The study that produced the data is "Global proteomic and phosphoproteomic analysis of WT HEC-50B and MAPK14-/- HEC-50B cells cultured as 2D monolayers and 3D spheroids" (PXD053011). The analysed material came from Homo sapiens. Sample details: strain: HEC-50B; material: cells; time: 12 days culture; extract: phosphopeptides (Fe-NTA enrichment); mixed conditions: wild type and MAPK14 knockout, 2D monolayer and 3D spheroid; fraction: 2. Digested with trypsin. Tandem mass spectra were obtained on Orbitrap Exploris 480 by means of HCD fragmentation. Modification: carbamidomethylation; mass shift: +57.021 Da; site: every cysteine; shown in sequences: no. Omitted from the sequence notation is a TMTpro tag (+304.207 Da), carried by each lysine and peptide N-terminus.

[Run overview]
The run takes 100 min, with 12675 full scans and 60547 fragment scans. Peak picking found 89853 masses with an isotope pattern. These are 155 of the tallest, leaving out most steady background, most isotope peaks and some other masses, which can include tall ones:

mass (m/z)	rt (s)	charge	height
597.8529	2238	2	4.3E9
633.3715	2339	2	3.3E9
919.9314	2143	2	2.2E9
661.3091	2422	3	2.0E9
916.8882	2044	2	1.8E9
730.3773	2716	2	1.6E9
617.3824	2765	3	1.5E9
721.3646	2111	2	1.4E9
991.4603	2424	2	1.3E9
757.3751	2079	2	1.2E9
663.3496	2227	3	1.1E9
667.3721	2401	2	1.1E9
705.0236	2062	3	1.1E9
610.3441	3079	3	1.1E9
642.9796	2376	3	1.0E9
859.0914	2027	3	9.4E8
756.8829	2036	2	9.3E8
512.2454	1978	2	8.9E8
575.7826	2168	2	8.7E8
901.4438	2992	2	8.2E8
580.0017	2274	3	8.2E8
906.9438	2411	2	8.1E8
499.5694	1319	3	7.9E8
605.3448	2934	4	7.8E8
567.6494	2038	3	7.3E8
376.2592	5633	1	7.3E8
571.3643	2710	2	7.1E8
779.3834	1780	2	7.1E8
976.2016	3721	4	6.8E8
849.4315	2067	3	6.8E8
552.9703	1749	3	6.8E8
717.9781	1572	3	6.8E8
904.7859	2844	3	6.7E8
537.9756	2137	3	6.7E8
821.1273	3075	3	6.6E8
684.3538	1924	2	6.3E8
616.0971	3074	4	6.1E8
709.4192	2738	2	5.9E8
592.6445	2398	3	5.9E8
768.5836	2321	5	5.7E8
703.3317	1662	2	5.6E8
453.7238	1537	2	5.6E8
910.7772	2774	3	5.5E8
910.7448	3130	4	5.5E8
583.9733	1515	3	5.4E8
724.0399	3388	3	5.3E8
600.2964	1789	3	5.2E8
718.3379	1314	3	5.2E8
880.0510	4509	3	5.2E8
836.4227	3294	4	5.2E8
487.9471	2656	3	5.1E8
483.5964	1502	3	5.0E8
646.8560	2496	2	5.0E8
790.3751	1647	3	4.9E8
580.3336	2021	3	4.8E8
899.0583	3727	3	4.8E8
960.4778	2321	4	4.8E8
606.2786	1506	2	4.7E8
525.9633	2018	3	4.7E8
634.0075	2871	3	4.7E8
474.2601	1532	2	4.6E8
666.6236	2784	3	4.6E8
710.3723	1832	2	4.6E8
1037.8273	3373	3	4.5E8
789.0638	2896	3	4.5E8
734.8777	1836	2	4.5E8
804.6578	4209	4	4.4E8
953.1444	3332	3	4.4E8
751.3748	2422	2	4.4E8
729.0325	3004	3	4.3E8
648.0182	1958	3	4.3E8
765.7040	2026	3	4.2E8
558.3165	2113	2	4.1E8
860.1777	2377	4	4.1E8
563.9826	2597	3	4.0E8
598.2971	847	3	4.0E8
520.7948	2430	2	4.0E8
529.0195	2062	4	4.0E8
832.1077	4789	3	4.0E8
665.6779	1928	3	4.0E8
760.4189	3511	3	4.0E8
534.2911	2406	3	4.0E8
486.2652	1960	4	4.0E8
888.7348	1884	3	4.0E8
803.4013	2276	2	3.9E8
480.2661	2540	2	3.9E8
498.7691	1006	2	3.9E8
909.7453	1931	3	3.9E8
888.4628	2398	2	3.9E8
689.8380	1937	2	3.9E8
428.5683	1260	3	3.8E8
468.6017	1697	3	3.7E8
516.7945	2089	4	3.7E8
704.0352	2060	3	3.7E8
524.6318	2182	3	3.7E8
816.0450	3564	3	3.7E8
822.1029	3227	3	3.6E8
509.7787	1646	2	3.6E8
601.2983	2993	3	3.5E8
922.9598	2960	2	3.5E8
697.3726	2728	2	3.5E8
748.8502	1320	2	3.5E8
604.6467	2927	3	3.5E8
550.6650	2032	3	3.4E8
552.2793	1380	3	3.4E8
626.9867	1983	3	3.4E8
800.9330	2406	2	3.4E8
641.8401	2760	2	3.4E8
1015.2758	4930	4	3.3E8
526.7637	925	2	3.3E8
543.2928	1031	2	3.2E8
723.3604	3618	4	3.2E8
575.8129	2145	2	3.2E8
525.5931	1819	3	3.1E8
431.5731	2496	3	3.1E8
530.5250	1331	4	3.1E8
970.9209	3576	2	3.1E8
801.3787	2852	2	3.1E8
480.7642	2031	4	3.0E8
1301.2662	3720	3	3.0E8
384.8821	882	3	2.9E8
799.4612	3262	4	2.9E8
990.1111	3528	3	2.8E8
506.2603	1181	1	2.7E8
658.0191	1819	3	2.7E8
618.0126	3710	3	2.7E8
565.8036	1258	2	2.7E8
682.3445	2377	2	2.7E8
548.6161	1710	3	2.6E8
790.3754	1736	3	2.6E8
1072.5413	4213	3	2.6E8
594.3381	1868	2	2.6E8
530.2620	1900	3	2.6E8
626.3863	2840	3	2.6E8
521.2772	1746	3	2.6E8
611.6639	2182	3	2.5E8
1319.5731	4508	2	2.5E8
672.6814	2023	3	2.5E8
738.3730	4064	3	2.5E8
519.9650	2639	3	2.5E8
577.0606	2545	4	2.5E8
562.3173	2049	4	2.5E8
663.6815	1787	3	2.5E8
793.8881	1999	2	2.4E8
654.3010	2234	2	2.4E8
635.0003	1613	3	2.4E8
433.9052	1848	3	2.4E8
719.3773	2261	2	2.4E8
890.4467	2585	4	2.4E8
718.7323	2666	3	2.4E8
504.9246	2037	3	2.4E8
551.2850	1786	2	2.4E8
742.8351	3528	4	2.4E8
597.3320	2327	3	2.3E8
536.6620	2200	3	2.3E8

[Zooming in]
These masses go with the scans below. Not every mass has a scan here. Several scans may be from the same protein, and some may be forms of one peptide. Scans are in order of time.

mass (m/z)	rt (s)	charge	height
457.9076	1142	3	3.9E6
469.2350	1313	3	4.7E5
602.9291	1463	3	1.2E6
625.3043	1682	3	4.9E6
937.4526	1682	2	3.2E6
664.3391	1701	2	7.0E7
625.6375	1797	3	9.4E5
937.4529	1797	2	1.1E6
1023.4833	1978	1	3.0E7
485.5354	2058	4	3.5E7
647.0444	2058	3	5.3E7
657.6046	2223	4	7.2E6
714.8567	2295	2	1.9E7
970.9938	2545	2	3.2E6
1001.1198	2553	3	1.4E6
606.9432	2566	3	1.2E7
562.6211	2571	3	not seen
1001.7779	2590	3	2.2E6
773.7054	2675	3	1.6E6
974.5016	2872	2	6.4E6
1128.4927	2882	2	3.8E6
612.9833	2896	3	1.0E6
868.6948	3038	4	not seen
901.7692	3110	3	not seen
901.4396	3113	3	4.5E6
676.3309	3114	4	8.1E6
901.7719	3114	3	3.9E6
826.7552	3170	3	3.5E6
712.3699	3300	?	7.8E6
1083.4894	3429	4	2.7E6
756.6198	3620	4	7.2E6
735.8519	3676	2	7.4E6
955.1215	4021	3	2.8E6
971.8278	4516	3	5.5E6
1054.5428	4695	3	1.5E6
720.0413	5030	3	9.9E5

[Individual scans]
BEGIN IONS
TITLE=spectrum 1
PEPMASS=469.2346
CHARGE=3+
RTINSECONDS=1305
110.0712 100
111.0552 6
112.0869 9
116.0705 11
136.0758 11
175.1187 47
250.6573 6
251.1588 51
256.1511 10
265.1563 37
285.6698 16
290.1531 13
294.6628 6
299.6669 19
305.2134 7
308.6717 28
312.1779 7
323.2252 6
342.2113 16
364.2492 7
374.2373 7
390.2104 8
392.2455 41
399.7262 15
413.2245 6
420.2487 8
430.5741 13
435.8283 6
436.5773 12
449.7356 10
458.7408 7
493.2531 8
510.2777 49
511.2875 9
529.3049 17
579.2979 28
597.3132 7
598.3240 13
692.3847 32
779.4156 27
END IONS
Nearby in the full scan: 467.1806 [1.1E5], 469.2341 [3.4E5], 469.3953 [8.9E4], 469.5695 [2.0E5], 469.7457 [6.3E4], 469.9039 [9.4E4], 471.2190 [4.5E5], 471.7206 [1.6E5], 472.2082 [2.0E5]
Sequences that fit: {"SHSLS[Phospho]PTHR": "99%"}
Identified fragments: imm(H) at 110.0712 | imm(R-NH3) at 112.0869 | y(1) at 175.1187 | b(2)-H2O^2 at 256.1511 | b(2)^2 at 265.1563 | y(5)-H3PO4^2 at 290.1531 | b(3)-H2O^2 at 299.6669 | intact tag at 305.2134 | b(3)^2 at 308.6717 | y(2) at 312.1779 | a(1) at 364.2492 | y(7)-H3PO4^2 at 390.2104 | b(1) at 392.2455 | b(5)-H3PO4^2 at 399.7262 | y(3) at 413.2245 | precursor-H3PO4^3 at 436.5773 | y(8)-H3PO4^2 at 458.7408 | y(4)-NH3 at 493.2531 | y(4) at 510.2777 | b(2) at 529.3049 | y(5)-H3PO4 at 579.2979 | b(3)-H2O at 598.3240 | y(6)-H3PO4 at 692.3847 | y(7)-H3PO4 at 779.4156

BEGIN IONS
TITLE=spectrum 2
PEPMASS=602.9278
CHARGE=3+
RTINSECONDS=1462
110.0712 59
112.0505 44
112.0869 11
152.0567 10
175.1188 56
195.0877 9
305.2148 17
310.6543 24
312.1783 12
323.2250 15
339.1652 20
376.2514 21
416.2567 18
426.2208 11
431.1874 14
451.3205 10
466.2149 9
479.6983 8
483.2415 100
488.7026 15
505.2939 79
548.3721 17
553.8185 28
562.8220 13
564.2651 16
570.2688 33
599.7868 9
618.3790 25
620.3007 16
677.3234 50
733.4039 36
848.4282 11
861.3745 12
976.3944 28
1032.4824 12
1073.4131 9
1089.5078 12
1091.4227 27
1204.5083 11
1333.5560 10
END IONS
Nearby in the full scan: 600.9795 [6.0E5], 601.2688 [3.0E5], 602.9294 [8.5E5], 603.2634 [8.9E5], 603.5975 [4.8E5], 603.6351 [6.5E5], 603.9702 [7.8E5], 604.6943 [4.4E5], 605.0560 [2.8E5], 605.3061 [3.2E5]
Sequences that fit: {"AELDDS[Phospho]DGHGNHR": "99%"}
Identified fragments: imm(H) at 110.0712 | imm(R-NH3) at 112.0869 | y(1) at 175.1188 | int. GH at 195.0877 | intact tag at 305.2148 | y(5)^2 at 310.6543 | y(2) at 312.1783 | y(6)^2 at 339.1652 | b(1) at 376.2514 | y(3) at 426.2208 | y(8)-H3PO4^2 at 431.1874 | y(4)-NH3 at 466.2149 | y(4) at 483.2415 | y(9)-H3PO4^2 at 488.7026 | b(2) at 505.2939 | precursor-H3PO4^3 at 570.2688 | b(3) at 618.3790 | y(5) at 620.3007 | y(6) at 677.3234 | b(4) at 733.4039 | b(5) at 848.4282 | y(8)-H3PO4 at 861.3745 | y(9)-H3PO4 at 976.3944 | b(7)-H3PO4 at 1032.4824 | b(8)-H3PO4 at 1089.5078 | y(10)-H3PO4 at 1091.4227 | y(11)-H3PO4 at 1204.5083 | y(12)-H3PO4 at 1333.5560

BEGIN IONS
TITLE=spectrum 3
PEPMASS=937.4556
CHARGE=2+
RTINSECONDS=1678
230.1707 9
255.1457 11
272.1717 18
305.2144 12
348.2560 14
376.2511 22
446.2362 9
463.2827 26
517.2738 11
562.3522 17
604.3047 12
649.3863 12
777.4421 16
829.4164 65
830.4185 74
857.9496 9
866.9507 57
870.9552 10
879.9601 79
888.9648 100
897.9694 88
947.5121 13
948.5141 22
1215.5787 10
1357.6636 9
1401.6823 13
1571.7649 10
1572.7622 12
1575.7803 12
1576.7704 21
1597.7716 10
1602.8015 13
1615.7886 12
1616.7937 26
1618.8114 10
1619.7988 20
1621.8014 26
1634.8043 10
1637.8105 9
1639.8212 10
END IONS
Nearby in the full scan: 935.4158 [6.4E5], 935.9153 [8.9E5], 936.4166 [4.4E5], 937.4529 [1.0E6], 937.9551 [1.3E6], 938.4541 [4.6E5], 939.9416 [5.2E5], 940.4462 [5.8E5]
Sequences that fit: {"ASVSQTS[Phospho]PQSASSPR": "90%", "ASVSQT[Phospho]SPQSASSPR": "5%"}
Identified fragments (best match): y(2)-NH3 at 255.1457 | y(2) at 272.1717 | intact tag at 305.2144 | a(1) at 348.2560 | b(1) at 376.2511 | y(4) at 446.2362 | b(2) at 463.2827 | y(5) at 517.2738 | b(3) at 562.3522 | y(6) at 604.3047 | b(4) at 649.3863 | b(5) at 777.4421 | y(8) at 829.4164 | b(7)-H3PO4 at 947.5121

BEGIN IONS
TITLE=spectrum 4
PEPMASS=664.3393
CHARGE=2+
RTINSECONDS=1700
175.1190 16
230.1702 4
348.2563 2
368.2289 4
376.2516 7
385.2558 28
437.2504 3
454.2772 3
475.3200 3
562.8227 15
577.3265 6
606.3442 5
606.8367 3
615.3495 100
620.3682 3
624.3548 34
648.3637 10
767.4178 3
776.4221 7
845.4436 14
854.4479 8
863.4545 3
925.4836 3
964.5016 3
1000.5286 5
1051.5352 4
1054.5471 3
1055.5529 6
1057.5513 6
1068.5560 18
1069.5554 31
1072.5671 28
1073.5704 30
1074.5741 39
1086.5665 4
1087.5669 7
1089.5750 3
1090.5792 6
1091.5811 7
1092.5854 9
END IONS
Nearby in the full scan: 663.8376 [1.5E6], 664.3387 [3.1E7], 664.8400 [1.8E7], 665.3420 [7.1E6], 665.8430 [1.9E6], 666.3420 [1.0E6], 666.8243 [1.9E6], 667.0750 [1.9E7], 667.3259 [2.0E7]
Sequences that fit: {"ASGGAQS[Phospho]PLR": "99%"}
Identified fragments: y(1) at 175.1190 | a(1) at 348.2563 | y(3)-NH3 at 368.2289 | b(1) at 376.2516 | y(3) at 385.2558 | y(4)-H3PO4 at 454.2772 | b(4) at 577.3265 | precursor-H3PO4^2 at 615.3495 | a(5) at 620.3682 | b(5) at 648.3637 | y(8)-H3PO4 at 767.4178 | b(6) at 776.4221 | b(7)-H3PO4 at 845.4436 | y(9)-H3PO4 at 854.4479

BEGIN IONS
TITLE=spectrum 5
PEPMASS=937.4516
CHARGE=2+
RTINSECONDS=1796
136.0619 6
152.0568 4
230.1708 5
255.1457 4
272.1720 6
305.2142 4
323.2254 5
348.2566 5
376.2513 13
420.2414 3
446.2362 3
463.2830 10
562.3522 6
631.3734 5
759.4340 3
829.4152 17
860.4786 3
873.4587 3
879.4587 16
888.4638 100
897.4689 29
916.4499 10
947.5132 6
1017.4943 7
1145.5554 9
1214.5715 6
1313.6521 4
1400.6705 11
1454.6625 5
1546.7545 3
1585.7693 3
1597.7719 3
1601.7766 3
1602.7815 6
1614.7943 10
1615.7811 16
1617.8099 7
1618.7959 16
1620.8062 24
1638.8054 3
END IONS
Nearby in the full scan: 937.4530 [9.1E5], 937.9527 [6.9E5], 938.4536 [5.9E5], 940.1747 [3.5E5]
Same precursor as scan 3, but 2 min later. A modification may sit on another residue here, which would move the fragments between the two sites. The peaks in common include that scan's b(1), b(2), b(3), y(2), y(4) and y(8).
Sequences that fit: {"ASVS[Phospho]QTSPQSASSPR": "99%"}
Identified fragments: y(2)-NH3 at 255.1457 | y(2) at 272.1720 | intact tag at 305.2142 | a(1) at 348.2566 | b(1) at 376.2513 | y(4) at 446.2362 | b(2) at 463.2830 | b(3) at 562.3522 | b(4)-H3PO4 at 631.3734 | b(5)-H3PO4 at 759.4340 | y(8) at 829.4152 | b(6)-H3PO4 at 860.4786 | precursor-H3PO4^2 at 888.4638 | y(9) at 916.4499 | b(7)-H3PO4 at 947.5132 | y(10) at 1017.4943 | y(11) at 1145.5554 | y(12)-H3PO4 at 1214.5715 | y(13)-H3PO4 at 1313.6521 | y(14)-H3PO4 at 1400.6705

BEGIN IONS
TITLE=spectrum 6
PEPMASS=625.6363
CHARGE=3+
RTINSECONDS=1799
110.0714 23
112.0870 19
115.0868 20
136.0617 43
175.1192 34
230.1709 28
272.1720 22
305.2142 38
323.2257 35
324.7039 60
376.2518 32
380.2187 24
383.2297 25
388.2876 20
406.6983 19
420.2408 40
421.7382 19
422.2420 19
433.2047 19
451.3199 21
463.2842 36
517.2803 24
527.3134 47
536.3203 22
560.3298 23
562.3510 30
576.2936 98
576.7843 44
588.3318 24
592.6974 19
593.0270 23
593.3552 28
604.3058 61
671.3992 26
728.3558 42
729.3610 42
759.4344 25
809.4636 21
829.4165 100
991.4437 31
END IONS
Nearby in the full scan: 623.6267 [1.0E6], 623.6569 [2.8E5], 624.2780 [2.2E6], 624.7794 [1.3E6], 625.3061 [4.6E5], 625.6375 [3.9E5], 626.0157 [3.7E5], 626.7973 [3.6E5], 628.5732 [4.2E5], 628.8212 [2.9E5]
Sequences that fit: {"ASVS[Phospho]QTSPQSASSPR via the M+1 peak": "75%", "ASVSQTS[Phospho]PQSASSPR via the M+1 peak": "20%"}
Identified fragments (best match): imm(R-NH3) at 112.0870 | y(1) at 175.1192 | y(2) at 272.1720 | intact tag at 305.2142 | b(1) at 376.2518 | y(8)-NH3^2 at 406.6983 | b(2) at 463.2842 | b(3) at 562.3510 | y(6) at 604.3058 | b(5)-H3PO4 at 759.4344 | y(8) at 829.4165

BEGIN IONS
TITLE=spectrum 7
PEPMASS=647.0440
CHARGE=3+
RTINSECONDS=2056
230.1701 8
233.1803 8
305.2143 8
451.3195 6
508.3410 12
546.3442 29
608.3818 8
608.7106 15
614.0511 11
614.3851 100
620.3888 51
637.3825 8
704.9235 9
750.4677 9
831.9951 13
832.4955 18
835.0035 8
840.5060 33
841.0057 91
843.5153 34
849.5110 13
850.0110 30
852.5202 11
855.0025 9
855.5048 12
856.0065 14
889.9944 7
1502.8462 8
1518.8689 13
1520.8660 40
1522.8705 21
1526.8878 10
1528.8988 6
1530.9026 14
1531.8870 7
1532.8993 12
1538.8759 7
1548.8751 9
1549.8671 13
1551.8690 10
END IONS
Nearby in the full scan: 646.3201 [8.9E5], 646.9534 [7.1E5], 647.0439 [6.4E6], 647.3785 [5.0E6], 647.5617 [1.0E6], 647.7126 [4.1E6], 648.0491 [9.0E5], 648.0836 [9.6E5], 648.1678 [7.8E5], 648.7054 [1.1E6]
Sequences that fit: {"KRES[Phospho]IEGK": "99%"}
Identified fragments: intact tag at 305.2143 | y(1) at 451.3195 | y(2) at 508.3410 | b(4)-H3PO4^2 at 546.3442 | precursor-H3PO4^3 at 614.3851 | y(3) at 637.3825 | y(4) at 750.4677

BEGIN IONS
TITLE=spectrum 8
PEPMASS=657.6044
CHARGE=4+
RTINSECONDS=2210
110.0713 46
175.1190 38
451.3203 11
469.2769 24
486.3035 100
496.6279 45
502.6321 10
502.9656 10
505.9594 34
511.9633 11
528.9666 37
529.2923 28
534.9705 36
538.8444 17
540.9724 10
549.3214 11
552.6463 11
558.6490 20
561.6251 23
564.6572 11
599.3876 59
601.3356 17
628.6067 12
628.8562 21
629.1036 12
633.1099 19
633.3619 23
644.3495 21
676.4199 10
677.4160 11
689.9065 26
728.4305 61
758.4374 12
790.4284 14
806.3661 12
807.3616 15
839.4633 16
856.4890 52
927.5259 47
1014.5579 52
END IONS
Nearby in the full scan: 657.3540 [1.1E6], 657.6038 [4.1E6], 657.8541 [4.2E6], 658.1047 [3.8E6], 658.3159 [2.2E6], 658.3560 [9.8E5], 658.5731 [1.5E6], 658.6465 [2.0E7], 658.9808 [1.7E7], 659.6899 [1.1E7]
Sequences that fit: {"RKNS[Phospho]TGSGHSAQELPTIR": "90%"}
Identified fragments: imm(H) at 110.0713 | y(1) at 175.1190 | y(4)-NH3 at 469.2769 | y(4) at 486.3035 | b(4)-H3PO4^2 at 538.8444 | y(5) at 599.3876 | precursor-H3PO4^4 at 633.1099 | precursor-H3PO4^4 13C at 633.3619 | b(8)-H3PO4^2 at 689.9065 | y(6) at 728.4305 | b(9)-H3PO4^2 at 758.4374 | y(7)-NH3 at 839.4633 | y(7) at 856.4890 | y(8) at 927.5259 | y(9) at 1014.5579

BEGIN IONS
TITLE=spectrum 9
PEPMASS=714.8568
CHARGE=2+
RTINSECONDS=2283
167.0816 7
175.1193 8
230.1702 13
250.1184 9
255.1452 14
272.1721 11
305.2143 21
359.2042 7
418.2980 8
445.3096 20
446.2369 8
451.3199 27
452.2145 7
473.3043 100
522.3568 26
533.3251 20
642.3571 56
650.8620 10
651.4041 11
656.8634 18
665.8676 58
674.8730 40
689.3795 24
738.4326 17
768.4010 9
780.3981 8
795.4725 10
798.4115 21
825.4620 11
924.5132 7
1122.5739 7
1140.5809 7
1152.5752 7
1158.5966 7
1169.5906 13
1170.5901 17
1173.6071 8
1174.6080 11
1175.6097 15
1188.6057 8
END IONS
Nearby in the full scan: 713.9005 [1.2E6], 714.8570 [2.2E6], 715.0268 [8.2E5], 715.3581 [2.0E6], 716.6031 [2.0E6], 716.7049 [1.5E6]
Sequences that fit: {"LDSS[Phospho]PVSSPR": "90%", "LDS[Phospho]SPVSSPR": "10%"}
Identified fragments (best match): y(1) at 175.1193 | y(2)-NH3 at 255.1452 | y(2) at 272.1721 | intact tag at 305.2143 | y(3) at 359.2042 | b(1) at 418.2980 | y(4) at 446.2369 | b(2) at 533.3251 | y(6) at 642.3571 | precursor-H3PO4^2 at 665.8676 | b(4)-H3PO4 at 689.3795 | y(8)-H3PO4 at 798.4115

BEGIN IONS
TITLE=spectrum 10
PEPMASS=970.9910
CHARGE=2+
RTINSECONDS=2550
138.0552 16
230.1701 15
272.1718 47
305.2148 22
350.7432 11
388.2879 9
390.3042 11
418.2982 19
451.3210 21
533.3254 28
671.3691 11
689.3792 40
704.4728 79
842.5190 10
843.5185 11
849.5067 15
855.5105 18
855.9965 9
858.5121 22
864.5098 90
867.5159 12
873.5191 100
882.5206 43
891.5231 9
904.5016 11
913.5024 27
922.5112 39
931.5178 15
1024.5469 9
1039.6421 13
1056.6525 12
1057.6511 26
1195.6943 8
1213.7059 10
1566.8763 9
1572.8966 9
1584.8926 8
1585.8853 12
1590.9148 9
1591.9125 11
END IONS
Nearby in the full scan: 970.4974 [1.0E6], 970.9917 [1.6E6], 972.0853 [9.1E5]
Sequences that fit: {"LDSS[Phospho]PVSS[Phospho]PRK": "60%", "LDS[Phospho]SPVSS[Phospho]PRK": "30%"}
Identified fragments (best match): intact tag at 305.2148 | a(1) at 390.3042 | b(1) at 418.2982 | y(1) at 451.3210 | b(2) at 533.3254 | b(4)-H3PO4 at 689.3792 | y(3) at 704.4728 | y(7)-H3PO4 at 1056.6525

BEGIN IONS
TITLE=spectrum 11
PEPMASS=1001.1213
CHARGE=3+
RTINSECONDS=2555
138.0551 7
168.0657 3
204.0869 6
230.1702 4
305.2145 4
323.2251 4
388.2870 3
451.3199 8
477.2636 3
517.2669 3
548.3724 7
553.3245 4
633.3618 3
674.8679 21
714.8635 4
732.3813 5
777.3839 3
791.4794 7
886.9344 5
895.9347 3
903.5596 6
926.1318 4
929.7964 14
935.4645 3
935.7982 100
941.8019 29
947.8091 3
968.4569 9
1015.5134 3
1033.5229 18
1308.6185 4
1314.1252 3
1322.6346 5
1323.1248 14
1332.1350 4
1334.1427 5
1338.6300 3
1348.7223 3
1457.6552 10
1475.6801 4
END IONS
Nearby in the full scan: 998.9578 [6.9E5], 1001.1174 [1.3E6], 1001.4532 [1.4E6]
Sequences that fit: {"GDRGEVDS[Phospho]NGS[Phospho]DGGEASRGPWK": "90%"}
Identified fragments: intact tag at 305.2145 | y(1) at 451.3199 | b(2) at 477.2636 | b(7)^2 at 517.2669 | y(7)^2 at 553.3245 | b(3) at 633.3618 | y(10)^2 at 674.8679 | y(11)^2 at 732.3813 | y(4) at 791.4794 | precursor-H3PO4^3 at 968.4569 | b(7)-H2O at 1015.5134 | b(7) at 1033.5229 | y(10) at 1348.7223

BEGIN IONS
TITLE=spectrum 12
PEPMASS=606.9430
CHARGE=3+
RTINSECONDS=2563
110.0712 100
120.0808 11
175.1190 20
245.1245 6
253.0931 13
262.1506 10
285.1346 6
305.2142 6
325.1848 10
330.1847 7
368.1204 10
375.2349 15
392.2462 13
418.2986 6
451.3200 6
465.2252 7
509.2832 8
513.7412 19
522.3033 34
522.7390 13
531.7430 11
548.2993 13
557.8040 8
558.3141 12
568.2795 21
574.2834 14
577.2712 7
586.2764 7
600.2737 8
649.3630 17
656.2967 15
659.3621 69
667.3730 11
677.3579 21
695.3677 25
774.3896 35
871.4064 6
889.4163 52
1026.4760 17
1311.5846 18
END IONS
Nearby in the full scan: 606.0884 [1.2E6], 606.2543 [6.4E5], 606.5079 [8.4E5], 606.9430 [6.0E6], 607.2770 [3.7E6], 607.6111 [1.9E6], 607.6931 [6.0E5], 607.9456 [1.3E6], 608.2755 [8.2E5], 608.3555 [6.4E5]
Sequences that fit: {"SS[Phospho]SFHDDHFLSR": "50%", "SSS[Phospho]FHDDHFLSR": "45%"}
Identified fragments (best match): imm(H) at 110.0712 | imm(F) at 120.0808 | y(1) at 175.1190 | y(2)-NH3 at 245.1245 | int. HD at 253.0931 | y(2) at 262.1506 | int. FH at 285.1346 | intact tag at 305.2142 | y(5)^2 at 330.1847 | int. HDD at 368.1204 | y(3) at 375.2349 | b(1) at 392.2462 | y(8)^2 at 513.7412 | y(4) at 522.3033 | b(7)-H3PO4^2 at 531.7430 | b(3)-H3PO4 at 548.2993 | precursor-H3PO4^3 at 574.2834 | b(8)-H3PO4^2 at 600.2737 | y(5) at 659.3621 | b(4)-H3PO4 at 695.3677 | y(6) at 774.3896 | y(7)-H2O at 871.4064 | y(7) at 889.4163 | y(8) at 1026.4760

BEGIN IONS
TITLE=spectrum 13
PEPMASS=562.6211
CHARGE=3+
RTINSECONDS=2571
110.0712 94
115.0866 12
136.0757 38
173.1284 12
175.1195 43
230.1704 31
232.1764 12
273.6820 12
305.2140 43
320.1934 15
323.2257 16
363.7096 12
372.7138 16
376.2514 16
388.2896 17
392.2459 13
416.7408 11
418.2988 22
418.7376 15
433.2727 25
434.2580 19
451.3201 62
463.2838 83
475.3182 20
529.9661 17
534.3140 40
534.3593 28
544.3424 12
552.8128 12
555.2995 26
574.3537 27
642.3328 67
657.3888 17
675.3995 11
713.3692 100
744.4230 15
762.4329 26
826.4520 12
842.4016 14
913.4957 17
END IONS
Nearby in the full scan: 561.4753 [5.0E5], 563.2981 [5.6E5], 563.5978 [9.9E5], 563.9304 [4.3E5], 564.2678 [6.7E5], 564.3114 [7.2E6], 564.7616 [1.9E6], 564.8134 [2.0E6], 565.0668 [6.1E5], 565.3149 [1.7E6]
Sequences that fit: {"LS[Phospho]STSLASGHSVR": "55%", "LSS[Phospho]TSLASGHSVR": "35%"}
Identified fragments (best match): imm(H) at 110.0712 | y(1) at 175.1195 | intact tag at 305.2140 | b(1) at 418.2988 | precursor-H3PO4^3 at 529.9661 | y(5) at 555.2995 | b(3)-H3PO4 at 574.3537 | y(6) at 642.3328 | b(4)-H3PO4 at 675.3995 | y(7) at 713.3692 | b(5)-H3PO4 at 762.4329 | y(8) at 826.4520 | b(5)-H2O at 842.4016

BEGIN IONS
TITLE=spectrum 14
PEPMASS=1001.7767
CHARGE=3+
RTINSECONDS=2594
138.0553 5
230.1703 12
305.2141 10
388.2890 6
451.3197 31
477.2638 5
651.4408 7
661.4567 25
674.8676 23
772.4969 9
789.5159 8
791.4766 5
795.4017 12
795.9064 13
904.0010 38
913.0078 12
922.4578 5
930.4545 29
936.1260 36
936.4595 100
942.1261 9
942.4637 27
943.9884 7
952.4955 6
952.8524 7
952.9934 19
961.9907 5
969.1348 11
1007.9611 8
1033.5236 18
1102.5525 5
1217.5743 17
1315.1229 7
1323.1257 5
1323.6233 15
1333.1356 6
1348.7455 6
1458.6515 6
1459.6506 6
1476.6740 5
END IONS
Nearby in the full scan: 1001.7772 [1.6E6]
Sequences that fit: {"GDRGEVDS[Phospho]N[Deamidated]GS[Phospho]DGGEASRGPWK via the M+1 peak": "85%"}
Identified fragments: intact tag at 305.2141 | y(1) at 451.3197 | b(2) at 477.2638 | y(10)^2 at 674.8676 | y(4) at 791.4766 | y(13)-H3PO4^2 at 795.4017 | y(13)-H3PO4^2 13C at 795.9064 | b(7) at 1033.5236 | b(8)-H3PO4 at 1102.5525 | b(9)-H3PO4 at 1217.5743 | y(10) at 1348.7455

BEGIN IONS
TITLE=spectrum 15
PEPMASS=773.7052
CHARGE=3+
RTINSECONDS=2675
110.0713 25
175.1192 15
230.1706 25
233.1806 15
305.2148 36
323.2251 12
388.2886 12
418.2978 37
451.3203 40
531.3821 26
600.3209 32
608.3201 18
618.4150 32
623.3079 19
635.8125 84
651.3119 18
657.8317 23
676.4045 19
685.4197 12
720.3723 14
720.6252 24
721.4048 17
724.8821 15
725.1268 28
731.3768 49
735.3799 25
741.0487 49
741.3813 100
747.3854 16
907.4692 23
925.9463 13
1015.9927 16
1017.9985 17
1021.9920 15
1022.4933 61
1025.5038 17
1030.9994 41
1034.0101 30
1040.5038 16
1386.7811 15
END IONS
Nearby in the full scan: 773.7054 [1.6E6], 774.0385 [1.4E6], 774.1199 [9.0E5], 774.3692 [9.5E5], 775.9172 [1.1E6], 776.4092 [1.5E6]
Sequences that fit: {"SESLADDSS[Phospho]SRDSFK": "35%", "SESLADDSSS[Phospho]RDSFK": "35%", "SESLADDS[Phospho]SSRDSFK": "20%"}
Identified fragments (best match): intact tag at 305.2148 | y(1) at 451.3203 | y(8)-H3PO4^2 at 600.3209 | b(3) at 608.3201 | y(9)-H3PO4^2 at 657.8317 | y(3) at 685.4197 | b(4) at 721.4048 | precursor-H3PO4^3 at 741.0487 | precursor-H3PO4^3 13C at 741.3813 | b(6) at 907.4692 | b(7) at 1022.4933

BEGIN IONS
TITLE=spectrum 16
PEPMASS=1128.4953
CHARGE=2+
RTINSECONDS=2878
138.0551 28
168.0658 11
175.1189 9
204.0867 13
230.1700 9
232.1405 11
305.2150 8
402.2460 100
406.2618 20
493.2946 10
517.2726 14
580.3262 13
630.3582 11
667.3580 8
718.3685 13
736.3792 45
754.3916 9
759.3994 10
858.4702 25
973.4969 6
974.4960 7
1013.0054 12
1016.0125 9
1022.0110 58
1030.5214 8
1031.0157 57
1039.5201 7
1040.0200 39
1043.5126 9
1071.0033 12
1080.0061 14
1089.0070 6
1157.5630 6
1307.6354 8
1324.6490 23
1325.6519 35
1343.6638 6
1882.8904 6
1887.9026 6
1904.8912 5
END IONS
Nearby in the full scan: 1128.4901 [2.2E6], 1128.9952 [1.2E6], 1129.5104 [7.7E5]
Sequences that fit: {"TSSSS[Phospho]PANS[Phospho]DVEIDGIGR": "98%"}
Identified fragments: y(1) at 175.1189 | y(2) at 232.1405 | intact tag at 305.2150 | y(4) at 402.2460 | b(1) at 406.2618 | b(2) at 493.2946 | y(5) at 517.2726 | b(3) at 580.3262 | y(6) at 630.3582 | b(4) at 667.3580 | b(5)-H3PO4 at 736.3792 | y(7) at 759.3994 | y(8) at 858.4702 | y(9) at 973.4969 | y(13)-H3PO4 at 1324.6490 | y(13)-H3PO4 13C at 1325.6519

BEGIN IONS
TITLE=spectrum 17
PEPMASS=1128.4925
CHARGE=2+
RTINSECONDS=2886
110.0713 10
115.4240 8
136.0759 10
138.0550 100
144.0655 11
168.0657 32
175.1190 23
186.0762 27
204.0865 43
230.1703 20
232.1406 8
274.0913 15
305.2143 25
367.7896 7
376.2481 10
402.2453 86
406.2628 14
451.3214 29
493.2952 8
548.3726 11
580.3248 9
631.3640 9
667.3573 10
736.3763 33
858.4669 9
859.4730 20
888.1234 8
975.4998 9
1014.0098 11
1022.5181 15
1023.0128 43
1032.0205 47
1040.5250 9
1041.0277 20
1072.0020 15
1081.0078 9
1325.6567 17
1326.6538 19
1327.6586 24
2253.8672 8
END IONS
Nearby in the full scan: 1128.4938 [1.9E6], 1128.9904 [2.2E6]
The same precursor as scan 16 and at about the same time. Recurring here: that scan's b(1), b(2), b(3), b(4), y(1), y(2), y(4) and y(8).
Sequences that fit: {"TSSSS[Phospho]PANS[Phospho]DVEIDGIGR": "98%"}
Identified fragments: y(1) at 175.1190 | y(2) at 232.1406 | intact tag at 305.2143 | y(4) at 402.2453 | b(1) at 406.2628 | b(2) at 493.2952 | b(3) at 580.3248 | b(4) at 667.3573 | b(5)-H3PO4 at 736.3763 | y(8) at 858.4669

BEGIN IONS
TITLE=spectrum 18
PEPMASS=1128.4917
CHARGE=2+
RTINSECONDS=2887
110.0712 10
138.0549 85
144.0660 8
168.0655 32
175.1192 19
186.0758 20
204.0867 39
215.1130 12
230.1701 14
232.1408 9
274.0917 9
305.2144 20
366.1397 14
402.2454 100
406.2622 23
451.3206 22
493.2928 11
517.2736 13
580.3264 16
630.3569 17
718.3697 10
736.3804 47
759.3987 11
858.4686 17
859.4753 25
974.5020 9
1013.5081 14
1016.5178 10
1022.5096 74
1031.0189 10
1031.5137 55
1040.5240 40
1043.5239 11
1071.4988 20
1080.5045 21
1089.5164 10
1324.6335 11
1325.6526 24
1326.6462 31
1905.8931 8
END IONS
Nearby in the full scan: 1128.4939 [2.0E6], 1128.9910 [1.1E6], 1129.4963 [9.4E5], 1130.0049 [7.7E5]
The same precursor as scan 17 and at about the same time. Shared peaks include scan 17's b(1), b(2), b(3), y(1), y(2), y(4) and y(8).
Sequences that fit: {"TSSSS[Phospho]PANS[Phospho]DVEIDGIGR": "70%", "TSSS[Phospho]SPANS[Phospho]DVEIDGIGR": "25%"}
Identified fragments (best match): y(1) at 175.1192 | y(2)-NH3 at 215.1130 | y(2) at 232.1408 | intact tag at 305.2144 | y(4) at 402.2454 | b(1) at 406.2622 | b(2) at 493.2928 | y(5) at 517.2736 | b(3) at 580.3264 | y(6) at 630.3569 | b(5)-H3PO4 at 736.3804 | y(7) at 759.3987 | y(8) at 858.4686

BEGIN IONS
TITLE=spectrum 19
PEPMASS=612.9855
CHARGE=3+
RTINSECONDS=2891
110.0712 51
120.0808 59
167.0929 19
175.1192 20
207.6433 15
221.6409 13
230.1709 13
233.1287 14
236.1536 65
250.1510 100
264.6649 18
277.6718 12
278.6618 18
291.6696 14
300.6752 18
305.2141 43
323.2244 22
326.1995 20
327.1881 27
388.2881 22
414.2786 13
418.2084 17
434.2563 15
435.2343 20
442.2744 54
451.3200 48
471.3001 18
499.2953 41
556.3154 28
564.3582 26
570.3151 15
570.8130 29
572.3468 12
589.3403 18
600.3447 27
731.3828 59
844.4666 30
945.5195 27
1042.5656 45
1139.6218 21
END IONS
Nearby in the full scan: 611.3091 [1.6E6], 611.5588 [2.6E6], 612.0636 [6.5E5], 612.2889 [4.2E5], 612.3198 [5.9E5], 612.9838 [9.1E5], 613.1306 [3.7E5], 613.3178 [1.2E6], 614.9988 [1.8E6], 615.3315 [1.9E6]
Sequences that fit: {"GHTPPFTTY[Phospho]K": "35%", "GHTPPFTT[Phospho]YK": "30%", "GHTPPFT[Phospho]TYK": "20%"}
Identified fragments (best match): imm(H) at 110.0712 | imm(F) at 120.0808 | b(2)^2 at 250.1510 | b(3)-H2O^2 at 291.6696 | b(3)^2 at 300.6752 | intact tag at 305.2141 | y(1) at 451.3200 | a(2) at 471.3001 | b(2) at 499.2953 | a(3) at 572.3468 | b(3) at 600.3447 | b(7) at 1042.5656

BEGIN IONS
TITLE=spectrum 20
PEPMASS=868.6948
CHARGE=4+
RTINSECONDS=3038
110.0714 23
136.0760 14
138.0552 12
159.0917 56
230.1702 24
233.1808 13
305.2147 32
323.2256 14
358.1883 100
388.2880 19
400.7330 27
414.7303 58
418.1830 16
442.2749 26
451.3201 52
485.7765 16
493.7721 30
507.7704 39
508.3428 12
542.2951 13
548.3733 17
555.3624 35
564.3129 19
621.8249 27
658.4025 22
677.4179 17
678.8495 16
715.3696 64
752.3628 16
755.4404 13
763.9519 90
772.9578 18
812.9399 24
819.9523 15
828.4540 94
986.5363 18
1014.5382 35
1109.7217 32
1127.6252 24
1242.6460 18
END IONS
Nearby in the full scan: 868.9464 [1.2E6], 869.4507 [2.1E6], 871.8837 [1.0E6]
Sequences that fit: {"HGTDLWIDNM[Oxidation]SSAVPNHS[Phospho]PEKK": "99%"}
Identified fragments: imm(H) at 110.0714 | imm(W) at 159.0917 | intact tag at 305.2147 | b(4)^2 at 358.1883 | b(5)^2 at 414.7303 | b(1) at 442.2749 | y(1) at 451.3201 | b(6)^2 at 507.7704 | y(8)^3 at 542.2951 | y(4)^2 at 555.3624 | b(7)^2 at 564.3129 | b(8)^2 at 621.8249 | y(6)-H3PO4^2 at 658.4025 | b(9)^2 at 678.8495 | b(4) at 715.3696 | b(10)^2 at 752.3628 | y(8)-H3PO4^2 at 763.9519 | y(8)^2 at 812.9399 | b(5) at 828.4540 | a(6) at 986.5363 | b(6) at 1014.5382 | y(4) at 1109.7217 | b(7) at 1127.6252 | b(8) at 1242.6460

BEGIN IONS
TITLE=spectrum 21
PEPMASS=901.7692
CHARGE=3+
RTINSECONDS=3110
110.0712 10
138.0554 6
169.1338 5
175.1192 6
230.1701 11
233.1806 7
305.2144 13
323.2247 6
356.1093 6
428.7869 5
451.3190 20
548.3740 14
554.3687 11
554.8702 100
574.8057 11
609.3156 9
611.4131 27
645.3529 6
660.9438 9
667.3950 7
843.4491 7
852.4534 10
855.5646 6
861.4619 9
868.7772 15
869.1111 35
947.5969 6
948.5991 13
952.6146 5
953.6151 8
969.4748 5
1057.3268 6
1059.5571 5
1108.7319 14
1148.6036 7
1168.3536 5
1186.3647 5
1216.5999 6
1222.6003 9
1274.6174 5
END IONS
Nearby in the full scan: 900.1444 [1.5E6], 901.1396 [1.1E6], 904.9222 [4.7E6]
Sequences that fit: {"ECLGRLDS[Phospho]LPEHEDSEK via the M+1 peak": "85%"}
Identified fragments: imm(H) at 110.0712 | intact tag at 305.2144 | y(1) at 451.3190 | b(7)^2 at 574.8057 | b(8)-H3PO4^2 at 609.3156 | y(3) at 667.3950 | precursor-H3PO4^3 at 868.7772 | precursor-H3PO4^3 13C at 869.1111 | b(14)-H3PO4^2 at 969.4748 | b(7) at 1148.6036 | y(8) at 1274.6174

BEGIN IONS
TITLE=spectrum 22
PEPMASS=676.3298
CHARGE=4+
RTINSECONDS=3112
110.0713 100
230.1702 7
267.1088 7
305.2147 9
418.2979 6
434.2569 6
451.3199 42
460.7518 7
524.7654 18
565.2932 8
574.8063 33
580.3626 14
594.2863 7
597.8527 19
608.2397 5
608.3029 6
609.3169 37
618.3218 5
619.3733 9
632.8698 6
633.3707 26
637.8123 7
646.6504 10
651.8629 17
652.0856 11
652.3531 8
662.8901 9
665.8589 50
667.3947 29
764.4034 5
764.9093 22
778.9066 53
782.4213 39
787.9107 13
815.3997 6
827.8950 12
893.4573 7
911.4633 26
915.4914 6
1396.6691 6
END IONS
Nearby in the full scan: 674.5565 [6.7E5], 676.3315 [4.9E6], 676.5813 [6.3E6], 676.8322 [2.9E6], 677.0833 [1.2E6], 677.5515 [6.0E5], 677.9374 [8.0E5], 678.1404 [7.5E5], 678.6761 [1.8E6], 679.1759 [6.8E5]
Sequences that fit: {"ECLGRLDS[Phospho]LPEHEDSEK": "99%"}
Identified fragments: imm(H) at 110.0713 | int. EH at 267.1088 | intact tag at 305.2147 | b(1) at 434.2569 | y(1) at 451.3199 | b(5)^2 at 460.7518 | y(6)^2 at 524.7654 | b(7)^2 at 574.8063 | y(2) at 580.3626 | b(2) at 594.2863 | b(8)-H3PO4^2 at 609.3169 | y(8)^2 at 637.8123 | b(9)-H3PO4^2 at 665.8589 | y(3) at 667.3947 | b(11)-H3PO4^2 at 778.9066 | y(4) at 782.4213 | b(11)^2 at 827.8950 | y(5)-H2O at 893.4573 | y(5) at 911.4633

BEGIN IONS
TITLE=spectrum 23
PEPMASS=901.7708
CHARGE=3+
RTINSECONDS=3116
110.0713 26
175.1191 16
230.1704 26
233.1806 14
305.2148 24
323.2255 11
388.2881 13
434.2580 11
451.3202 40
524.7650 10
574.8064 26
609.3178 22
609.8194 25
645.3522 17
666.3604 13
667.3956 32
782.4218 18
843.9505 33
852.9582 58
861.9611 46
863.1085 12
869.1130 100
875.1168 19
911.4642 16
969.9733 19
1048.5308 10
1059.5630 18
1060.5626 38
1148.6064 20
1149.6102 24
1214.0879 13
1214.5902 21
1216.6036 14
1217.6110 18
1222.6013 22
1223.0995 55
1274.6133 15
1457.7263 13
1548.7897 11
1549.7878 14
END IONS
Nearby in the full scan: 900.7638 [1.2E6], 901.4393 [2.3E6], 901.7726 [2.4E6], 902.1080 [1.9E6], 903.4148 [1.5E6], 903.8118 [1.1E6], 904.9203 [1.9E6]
Sequences that fit: {"ECLGRLDS[Phospho]LPEHEDSEK via the M+1 peak": "99%"}
Identified fragments: imm(H) at 110.0713 | intact tag at 305.2148 | b(1) at 434.2580 | y(1) at 451.3202 | y(6)^2 at 524.7650 | b(7)^2 at 574.8064 | b(8)-H3PO4^2 at 609.3178 | b(8)-H3PO4^2 13C at 609.8194 | y(3) at 667.3956 | y(4) at 782.4218 | y(5) at 911.4642 | y(6) at 1048.5308 | b(7) at 1148.6064 | b(7) 13C at 1149.6102 | y(8) at 1274.6133

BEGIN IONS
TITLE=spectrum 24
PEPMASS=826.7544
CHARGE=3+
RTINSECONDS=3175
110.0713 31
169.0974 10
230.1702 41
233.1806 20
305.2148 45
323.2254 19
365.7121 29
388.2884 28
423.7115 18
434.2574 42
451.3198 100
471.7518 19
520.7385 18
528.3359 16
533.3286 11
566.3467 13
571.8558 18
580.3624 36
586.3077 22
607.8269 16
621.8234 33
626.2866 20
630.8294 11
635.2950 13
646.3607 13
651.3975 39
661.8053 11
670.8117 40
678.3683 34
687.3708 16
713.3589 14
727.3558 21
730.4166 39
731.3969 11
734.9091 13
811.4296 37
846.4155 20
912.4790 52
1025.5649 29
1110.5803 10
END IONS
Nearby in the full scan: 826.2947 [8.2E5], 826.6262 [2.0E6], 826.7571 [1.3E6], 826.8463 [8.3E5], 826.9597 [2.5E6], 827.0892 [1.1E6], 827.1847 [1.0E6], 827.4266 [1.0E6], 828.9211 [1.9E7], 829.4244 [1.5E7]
Sequences that fit: {"ARES[Phospho]PDTQALLTCAEK": "99%"}
Identified fragments: intact tag at 305.2148 | b(4)-H3PO4^2 at 365.7121 | y(1) at 451.3198 | b(6)-H3PO4^2 at 471.7518 | b(6)^2 at 520.7385 | y(2) at 580.3624 | b(8)-H3PO4^2 at 586.3077 | b(9)-H3PO4^2 at 621.8234 | b(8)-H2O^2 at 626.2866 | b(8)^2 at 635.2950 | y(3) at 651.3975 | b(9)-H2O^2 at 661.8053 | b(9)^2 at 670.8117 | b(10)-H3PO4^2 at 678.3683 | b(10)^2 at 727.3558 | b(4)-H3PO4 at 730.4166 | b(11)-H3PO4^2 at 734.9091 | y(4) at 811.4296 | y(5) at 912.4790 | y(6) at 1025.5649

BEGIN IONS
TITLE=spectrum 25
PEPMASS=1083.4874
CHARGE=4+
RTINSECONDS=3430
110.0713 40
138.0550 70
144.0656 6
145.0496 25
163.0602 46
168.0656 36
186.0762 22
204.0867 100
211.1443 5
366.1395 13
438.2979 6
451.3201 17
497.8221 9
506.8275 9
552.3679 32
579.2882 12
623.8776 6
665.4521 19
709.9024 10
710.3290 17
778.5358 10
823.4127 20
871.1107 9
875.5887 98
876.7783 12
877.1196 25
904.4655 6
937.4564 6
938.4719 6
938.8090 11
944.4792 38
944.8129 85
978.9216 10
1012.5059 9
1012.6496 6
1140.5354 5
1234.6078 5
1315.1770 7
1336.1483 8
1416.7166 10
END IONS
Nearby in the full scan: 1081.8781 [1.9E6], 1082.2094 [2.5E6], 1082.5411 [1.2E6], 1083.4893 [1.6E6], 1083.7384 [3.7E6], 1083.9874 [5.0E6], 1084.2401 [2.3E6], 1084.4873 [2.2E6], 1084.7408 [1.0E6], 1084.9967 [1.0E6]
Sequences that fit: {"CNMIN[Glycan:HexNAc2Hex8]GTDGDSFHPLITK": "90%"}
Identified fragments: imm(H) at 110.0713 | HexNAc fragment at 138.0550 | HexNAc fragment at 144.0656 | HexNAc-2H2O at 168.0656 | HexNAc-H2O at 186.0762 | HexNAc at 204.0867 | int. PL at 211.1443 | HexHexNAc at 366.1395 | y(5)^2 at 438.2979 | y(1) at 451.3201 | y(6)-H2O^2 at 497.8221 | y(6)^2 at 506.8275 | y(2) at 552.3679 | b(2) at 579.2882 | y(8)^2 at 623.8776 | y(3) at 665.4521 | y(10)^2 at 709.9024 | b(3) at 710.3290 | y(4) at 778.5358 | b(4) at 823.4127 | y(5) at 875.5887 | Y0^3 at 876.7783 | Y0^3 13C at 877.1196 | b(5) at 937.4564 | Y1^3 at 944.4792 | Y1^3 13C at 944.8129 | y(6) at 1012.6496

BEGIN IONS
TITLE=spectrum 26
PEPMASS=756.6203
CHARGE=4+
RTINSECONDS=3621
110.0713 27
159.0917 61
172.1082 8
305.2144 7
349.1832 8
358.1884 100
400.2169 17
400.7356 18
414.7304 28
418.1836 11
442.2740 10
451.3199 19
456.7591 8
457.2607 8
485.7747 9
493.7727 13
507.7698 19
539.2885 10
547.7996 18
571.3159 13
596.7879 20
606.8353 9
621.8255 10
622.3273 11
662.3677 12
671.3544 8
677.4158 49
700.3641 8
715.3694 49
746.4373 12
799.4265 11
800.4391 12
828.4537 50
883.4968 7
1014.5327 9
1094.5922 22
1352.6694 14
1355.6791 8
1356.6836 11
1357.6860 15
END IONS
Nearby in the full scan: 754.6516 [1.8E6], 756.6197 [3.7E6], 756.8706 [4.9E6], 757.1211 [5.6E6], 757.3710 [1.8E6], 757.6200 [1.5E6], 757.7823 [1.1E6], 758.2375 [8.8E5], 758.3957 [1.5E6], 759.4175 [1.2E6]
Relative to scan 20, this peptide measures about 448.30 Da lighter. Shared peaks include that scan's b(4), b(4)^2, b(5), b(5)^2, b(6), b(6)^2, b(8)^2 and y(1).
Sequences that fit: {"HGTDLWIDNMSSAVPNHS[Phospho]PEK": "99%"}
Identified fragments: imm(H) at 110.0713 | imm(W) at 159.0917 | intact tag at 305.2144 | b(4)-H2O^2 at 349.1832 | b(4)^2 at 358.1884 | b(5)^2 at 414.7304 | b(1) at 442.2740 | y(1) at 451.3199 | b(6)^2 at 507.7698 | y(7)-H3PO4^2 at 547.7996 | y(7)^2 at 596.7879 | b(8)^2 at 621.8255 | b(8)^2 13C at 622.3273 | y(3) at 677.4158 | b(4) at 715.3694 | y(4)-H3PO4 at 746.4373 | b(5) at 828.4537 | y(5)-H3PO4 at 883.4968 | b(6) at 1014.5327 | y(7)-H3PO4 at 1094.5922 | b(9) at 1356.6836 | b(9) 13C at 1357.6860

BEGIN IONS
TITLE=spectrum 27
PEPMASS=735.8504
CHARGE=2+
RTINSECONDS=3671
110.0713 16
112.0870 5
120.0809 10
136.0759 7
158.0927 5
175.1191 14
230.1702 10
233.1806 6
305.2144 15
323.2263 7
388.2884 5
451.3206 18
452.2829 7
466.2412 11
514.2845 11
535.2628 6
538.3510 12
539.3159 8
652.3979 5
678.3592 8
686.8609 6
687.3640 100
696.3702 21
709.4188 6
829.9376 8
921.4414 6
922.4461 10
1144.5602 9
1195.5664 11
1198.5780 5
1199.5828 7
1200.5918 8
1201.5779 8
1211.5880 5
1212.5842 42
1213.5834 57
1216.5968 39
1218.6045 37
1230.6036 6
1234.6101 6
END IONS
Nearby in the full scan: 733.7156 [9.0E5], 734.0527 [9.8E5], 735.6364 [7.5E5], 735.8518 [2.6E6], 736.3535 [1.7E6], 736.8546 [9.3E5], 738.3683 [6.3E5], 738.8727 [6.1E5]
Sequences that fit: {"FSLGES[Phospho]FGSR": "85%"}
Identified fragments: imm(R-NH3) at 112.0870 | imm(F) at 120.0809 | y(1)-NH3 at 158.0927 | y(1) at 175.1191 | intact tag at 305.2144 | b(1) at 452.2829 | y(4) at 466.2412 | y(5)-H3PO4 at 535.2628 | b(2) at 539.3159 | b(3) at 652.3979 | precursor-H3PO4^2 at 686.8609 | b(4) at 709.4188 | y(9)-H3PO4 at 921.4414

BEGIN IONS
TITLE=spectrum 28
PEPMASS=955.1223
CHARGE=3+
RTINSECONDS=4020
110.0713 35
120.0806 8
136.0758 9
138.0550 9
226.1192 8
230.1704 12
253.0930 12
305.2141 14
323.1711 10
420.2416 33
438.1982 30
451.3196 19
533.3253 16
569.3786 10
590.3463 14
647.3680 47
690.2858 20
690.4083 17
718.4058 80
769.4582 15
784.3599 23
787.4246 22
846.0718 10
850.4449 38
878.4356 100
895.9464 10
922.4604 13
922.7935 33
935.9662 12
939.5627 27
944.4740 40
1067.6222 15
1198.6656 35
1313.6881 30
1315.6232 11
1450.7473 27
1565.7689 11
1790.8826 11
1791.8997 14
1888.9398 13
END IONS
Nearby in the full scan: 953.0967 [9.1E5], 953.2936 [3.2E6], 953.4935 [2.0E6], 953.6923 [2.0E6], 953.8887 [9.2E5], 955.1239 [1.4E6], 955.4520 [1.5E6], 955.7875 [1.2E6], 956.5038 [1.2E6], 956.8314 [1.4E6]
Sequences that fit: {"DLGGACPPQDHDMQGLAERIS[Phospho]VL": "99%"}
Identified fragments: imm(H) at 110.0713 | int. PQ at 226.1192 | int. DH at 253.0930 | intact tag at 305.2141 | int. PPQ at 323.1711 | b(1) at 420.2416 | int. PPQD at 438.1982 | b(2) at 533.3253 | y(5)-H3PO4 at 569.3786 | b(3) at 590.3463 | b(4) at 647.3680 | int. PPQDHD at 690.2858 | a(5) at 690.4083 | b(5) at 718.4058 | y(7)-H3PO4 at 769.4582 | b(12)^2 at 784.3599 | a(6) at 850.4449 | b(6) at 878.4356 | y(16)-H3PO4^2 at 895.9464 | precursor-H3PO4^3 at 922.4604 | precursor-H3PO4^3 13C at 922.7935 | y(9)-H3PO4 at 939.5627 | y(17)-H3PO4^2 at 944.4740 | y(10)-H3PO4 at 1067.6222 | y(11)-H3PO4 at 1198.6656 | y(12)-H3PO4 at 1313.6881 | b(10) at 1315.6232 | y(13)-H3PO4 at 1450.7473 | y(14)-H3PO4 at 1565.7689 | y(16)-H3PO4 at 1790.8826 | y(16)-H3PO4 13C at 1791.8997

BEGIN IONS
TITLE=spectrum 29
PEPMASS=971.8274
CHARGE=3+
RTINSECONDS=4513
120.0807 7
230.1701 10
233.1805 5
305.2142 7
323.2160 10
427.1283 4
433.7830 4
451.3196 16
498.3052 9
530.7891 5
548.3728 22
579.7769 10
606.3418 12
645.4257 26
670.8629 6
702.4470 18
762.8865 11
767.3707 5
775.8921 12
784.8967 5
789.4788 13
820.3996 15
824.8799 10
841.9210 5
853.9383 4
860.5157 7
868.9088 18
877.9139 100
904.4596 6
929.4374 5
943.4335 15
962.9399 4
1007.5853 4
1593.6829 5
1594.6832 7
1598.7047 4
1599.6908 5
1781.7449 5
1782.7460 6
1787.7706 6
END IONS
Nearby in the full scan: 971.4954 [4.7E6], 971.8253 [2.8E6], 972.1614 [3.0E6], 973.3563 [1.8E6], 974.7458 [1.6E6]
Sequences that fit: {"SSRS[Phospho]QLDLFDDVGTFASGPPK via the M+1 peak": "40%", "SS[Phospho]RSQLDLFDDVGTFASGPPK via the M+1 peak": "30%", "S[Phospho]SRSQLDLFDDVGTFASGPPK via the M+1 peak": "25%"}
Identified fragments (best match): imm(F) at 120.0807 | intact tag at 305.2142 | y(3)^2 at 323.2160 | y(1) at 451.3196 | b(7)-H3PO4^2 at 530.7891 | y(2) at 548.3728 | b(7)^2 at 579.7769 | y(3) at 645.4257 | y(4) at 702.4470 | b(10)^2 at 767.3707 | b(11)-H3PO4^2 at 775.8921 | y(5) at 789.4788 | b(11)^2 at 824.8799 | b(13)-H3PO4^2 at 853.9383 | y(6) at 860.5157 | b(14)-H3PO4^2 at 904.4596 | y(7) at 1007.5853

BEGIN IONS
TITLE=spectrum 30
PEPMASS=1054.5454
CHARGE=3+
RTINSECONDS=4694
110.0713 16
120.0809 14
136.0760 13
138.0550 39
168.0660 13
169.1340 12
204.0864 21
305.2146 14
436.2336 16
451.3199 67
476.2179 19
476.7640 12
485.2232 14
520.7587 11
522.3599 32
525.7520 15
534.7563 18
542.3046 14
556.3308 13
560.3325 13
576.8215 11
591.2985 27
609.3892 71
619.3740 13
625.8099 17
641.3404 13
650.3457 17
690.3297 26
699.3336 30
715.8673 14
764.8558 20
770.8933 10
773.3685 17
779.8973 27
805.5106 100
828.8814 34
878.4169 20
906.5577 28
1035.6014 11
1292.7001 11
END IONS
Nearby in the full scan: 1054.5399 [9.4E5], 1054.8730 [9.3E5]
Sequences that fit: {"S[Phospho]SVSHSVLSEMQVIEQETPVSAK via the M+1 peak": "70%", "SS[Phospho]VSHSVLSEMQVIEQETPVSAK via the M+1 peak": "20%", "SSVS[Phospho]HSVLSEMQVIEQETPVSAK via the M+1 peak": "5%"}
Identified fragments (best match): imm(H) at 110.0713 | intact tag at 305.2146 | b(6)-H3PO4^2 at 436.2336 | y(1) at 451.3199 | b(6)-H2O^2 at 476.2179 | b(6)^2 at 485.2232 | y(2) at 522.3599 | b(7)-H2O^2 at 525.7520 | b(7)^2 at 534.7563 | b(8)-H3PO4^2 at 542.3046 | b(3)-H3PO4 at 560.3325 | b(8)^2 at 591.2985 | y(3) at 609.3892 | b(9)-H2O^2 at 625.8099 | b(10)-H3PO4^2 at 650.3457 | b(10)-H2O^2 at 690.3297 | b(10)^2 at 699.3336 | b(11)-H3PO4^2 at 715.8673 | b(11)^2 at 764.8558 | b(12)-H3PO4^2 at 779.8973 | y(5) at 805.5106 | b(12)^2 at 828.8814 | b(13)^2 at 878.4169 | y(6) at 906.5577 | y(7) at 1035.6014 | y(9) at 1292.7001

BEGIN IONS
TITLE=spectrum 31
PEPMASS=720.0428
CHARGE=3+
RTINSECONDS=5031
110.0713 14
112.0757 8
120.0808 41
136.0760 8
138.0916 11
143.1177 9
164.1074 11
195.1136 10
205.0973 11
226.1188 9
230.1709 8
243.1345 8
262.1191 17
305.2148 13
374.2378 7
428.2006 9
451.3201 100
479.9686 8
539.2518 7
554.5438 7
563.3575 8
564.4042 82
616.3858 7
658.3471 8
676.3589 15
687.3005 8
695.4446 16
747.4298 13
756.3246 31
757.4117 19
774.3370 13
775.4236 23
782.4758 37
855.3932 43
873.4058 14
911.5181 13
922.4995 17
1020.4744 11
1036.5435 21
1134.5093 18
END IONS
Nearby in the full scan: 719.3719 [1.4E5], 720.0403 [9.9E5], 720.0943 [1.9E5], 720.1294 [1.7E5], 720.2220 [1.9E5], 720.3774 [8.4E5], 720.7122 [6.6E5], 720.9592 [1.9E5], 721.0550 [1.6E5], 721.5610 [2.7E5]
Sequences that fit: {"S[Phospho]TNSVFGGLESMIK": "80%", "ST[Phospho]NSVFGGLESMIK": "20%"}
Identified fragments (best match): imm(F) at 120.0808 | int. FG at 205.0973 | int. LE at 243.1345 | int. FGG at 262.1191 | intact tag at 305.2148 | y(1) at 451.3201 | y(2) at 564.4042 | b(4)-H3PO4 at 676.3589 | b(3) at 687.3005 | y(3) at 695.4446 | b(4)-H2O at 756.3246 | b(4) at 774.3370 | b(5)-H3PO4 at 775.4236 | y(4) at 782.4758 | b(5)-H2O at 855.3932 | b(5) at 873.4058 | y(5) at 911.5181 | b(6)-H3PO4 at 922.4995 | b(6) at 1020.4744 | b(8)-H3PO4 at 1036.5435 | b(8) at 1134.5093

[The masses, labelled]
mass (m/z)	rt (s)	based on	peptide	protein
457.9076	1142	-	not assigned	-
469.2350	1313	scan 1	SHSLS[Phospho]PTHR	CEP112
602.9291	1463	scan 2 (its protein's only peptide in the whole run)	AELDDS[Phospho]DGHGNHR	SLC12A4 (rests on one peptide)
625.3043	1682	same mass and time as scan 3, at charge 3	ASVSQTS[Phospho]PQSASSPR (site uncertain)	RB1CC1
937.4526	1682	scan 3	ASVSQTS[Phospho]PQSASSPR (site uncertain)	RB1CC1
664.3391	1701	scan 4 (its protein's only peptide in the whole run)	ASGGAQS[Phospho]PLR	ANKRD54 (rests on one peptide)
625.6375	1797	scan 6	ASVS[Phospho]QTSPQSASSPR via the M+1 peak (site uncertain)	RB1CC1
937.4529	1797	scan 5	ASVS[Phospho]QTSPQSASSPR	RB1CC1
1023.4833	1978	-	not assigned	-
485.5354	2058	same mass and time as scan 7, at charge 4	KRES[Phospho]IEGK	KDM3B
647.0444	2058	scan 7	KRES[Phospho]IEGK	KDM3B
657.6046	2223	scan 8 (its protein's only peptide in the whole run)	RKNS[Phospho]TGSGHSAQELPTIR	URI1 (rests on one peptide)
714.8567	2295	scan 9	LDSS[Phospho]PVSSPR (site uncertain)	ZFC3H1
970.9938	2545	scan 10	LDSS[Phospho]PVSS[Phospho]PRK (site uncertain)	ZFC3H1
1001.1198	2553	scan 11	GDRGEVDS[Phospho]NGS[Phospho]DGGEASRGPWK	KDM3B
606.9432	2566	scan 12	SS[Phospho]SFHDDHFLSR (site uncertain)	CEP112
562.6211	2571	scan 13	LS[Phospho]STSLASGHSVR (site uncertain)	PRKD2
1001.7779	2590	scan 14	GDRGEVDS[Phospho]N[Deamidated]GS[Phospho]DGGEASRGPWK via the M+1 peak	KDM3B
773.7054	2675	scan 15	SESLADDSS[Phospho]SRDSFK (site uncertain)	KDM3B
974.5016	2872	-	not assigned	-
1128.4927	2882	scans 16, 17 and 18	TSSSS[Phospho]PANS[Phospho]DVEIDGIGR	ZFC3H1
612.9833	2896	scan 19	GHTPPFTTY[Phospho]K (site uncertain)	ZFC3H1
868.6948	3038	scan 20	HGTDLWIDNM[Oxidation]SSAVPNHS[Phospho]PEKK	ARFGAP2
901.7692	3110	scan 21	ECLGRLDS[Phospho]LPEHEDSEK via the M+1 peak	RB1CC1
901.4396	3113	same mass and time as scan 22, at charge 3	ECLGRLDS[Phospho]LPEHEDSEK	RB1CC1
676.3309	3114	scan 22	ECLGRLDS[Phospho]LPEHEDSEK	RB1CC1
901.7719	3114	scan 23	ECLGRLDS[Phospho]LPEHEDSEK via the M+1 peak	RB1CC1
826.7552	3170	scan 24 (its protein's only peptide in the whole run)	ARES[Phospho]PDTQALLTCAEK	TMEM44 (rests on one peptide)
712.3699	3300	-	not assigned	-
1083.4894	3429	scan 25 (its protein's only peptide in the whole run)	CNMIN[Glycan:HexNAc2Hex8]GTDGDSFHPLITK	SCARB2 (rests on one peptide)
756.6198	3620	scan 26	HGTDLWIDNMSSAVPNHS[Phospho]PEK	ARFGAP2
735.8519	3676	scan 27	FSLGES[Phospho]FGSR	ARFGAP2
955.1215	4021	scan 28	DLGGACPPQDHDMQGLAERIS[Phospho]VL	PRKD2
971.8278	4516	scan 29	SSRS[Phospho]QLDLFDDVGTFASGPPK via the M+1 peak (site uncertain)	ARFGAP2
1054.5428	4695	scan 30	S[Phospho]SVSHSVLSEMQVIEQETPVSAK via the M+1 peak (site uncertain)	ARFGAP2
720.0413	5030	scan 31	S[Phospho]TNSVFGGLESMIK (site uncertain)	ZFC3H1

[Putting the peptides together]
- Scans 1 and 12: 2 peptides of Centrosomal protein of 112 kDa (CEP112, Q8N8E3). These scans cover residues 169-177 and 240-251 of its 955 residues.
- Scans 3, 5, 6, 21, 22 and 23: 2 peptides of RB1-inducible coiled-coil protein 1 (RB1CC1, Q8TDY2). These scans cover residues 215-231 and 641-655 of its 1594 residues.
- Scans 7, 11, 14 and 15: 3 peptides of Lysine-specific demethylase 3B (KDM3B, Q7LBC6). These scans cover residues 275-282, 304-325 and 544-558 of its 1761 residues.
- Scans 9, 10, 16, 17, 18, 19 and 31: 5 peptides of Zinc finger C3H1 domain-containing protein (ZFC3H1, O60293). These scans cover residues 726-739, 801-818, 946-956 and 1274-1283 of its 1989 residues.
- Scans 13 and 28: 2 peptides of Serine/threonine-protein kinase D2 (PRKD2, Q9BZL6). These scans cover residues 196-208 and 856-878 of its 878 residues.
- Scans 20, 26, 27, 29 and 30: 5 peptides of ADP-ribosylation factor GTPase-activating protein 2 (ARFGAP2, Q8N6H7). These scans cover residues 129-150, 314-357 and 363-372 of its 521 residues.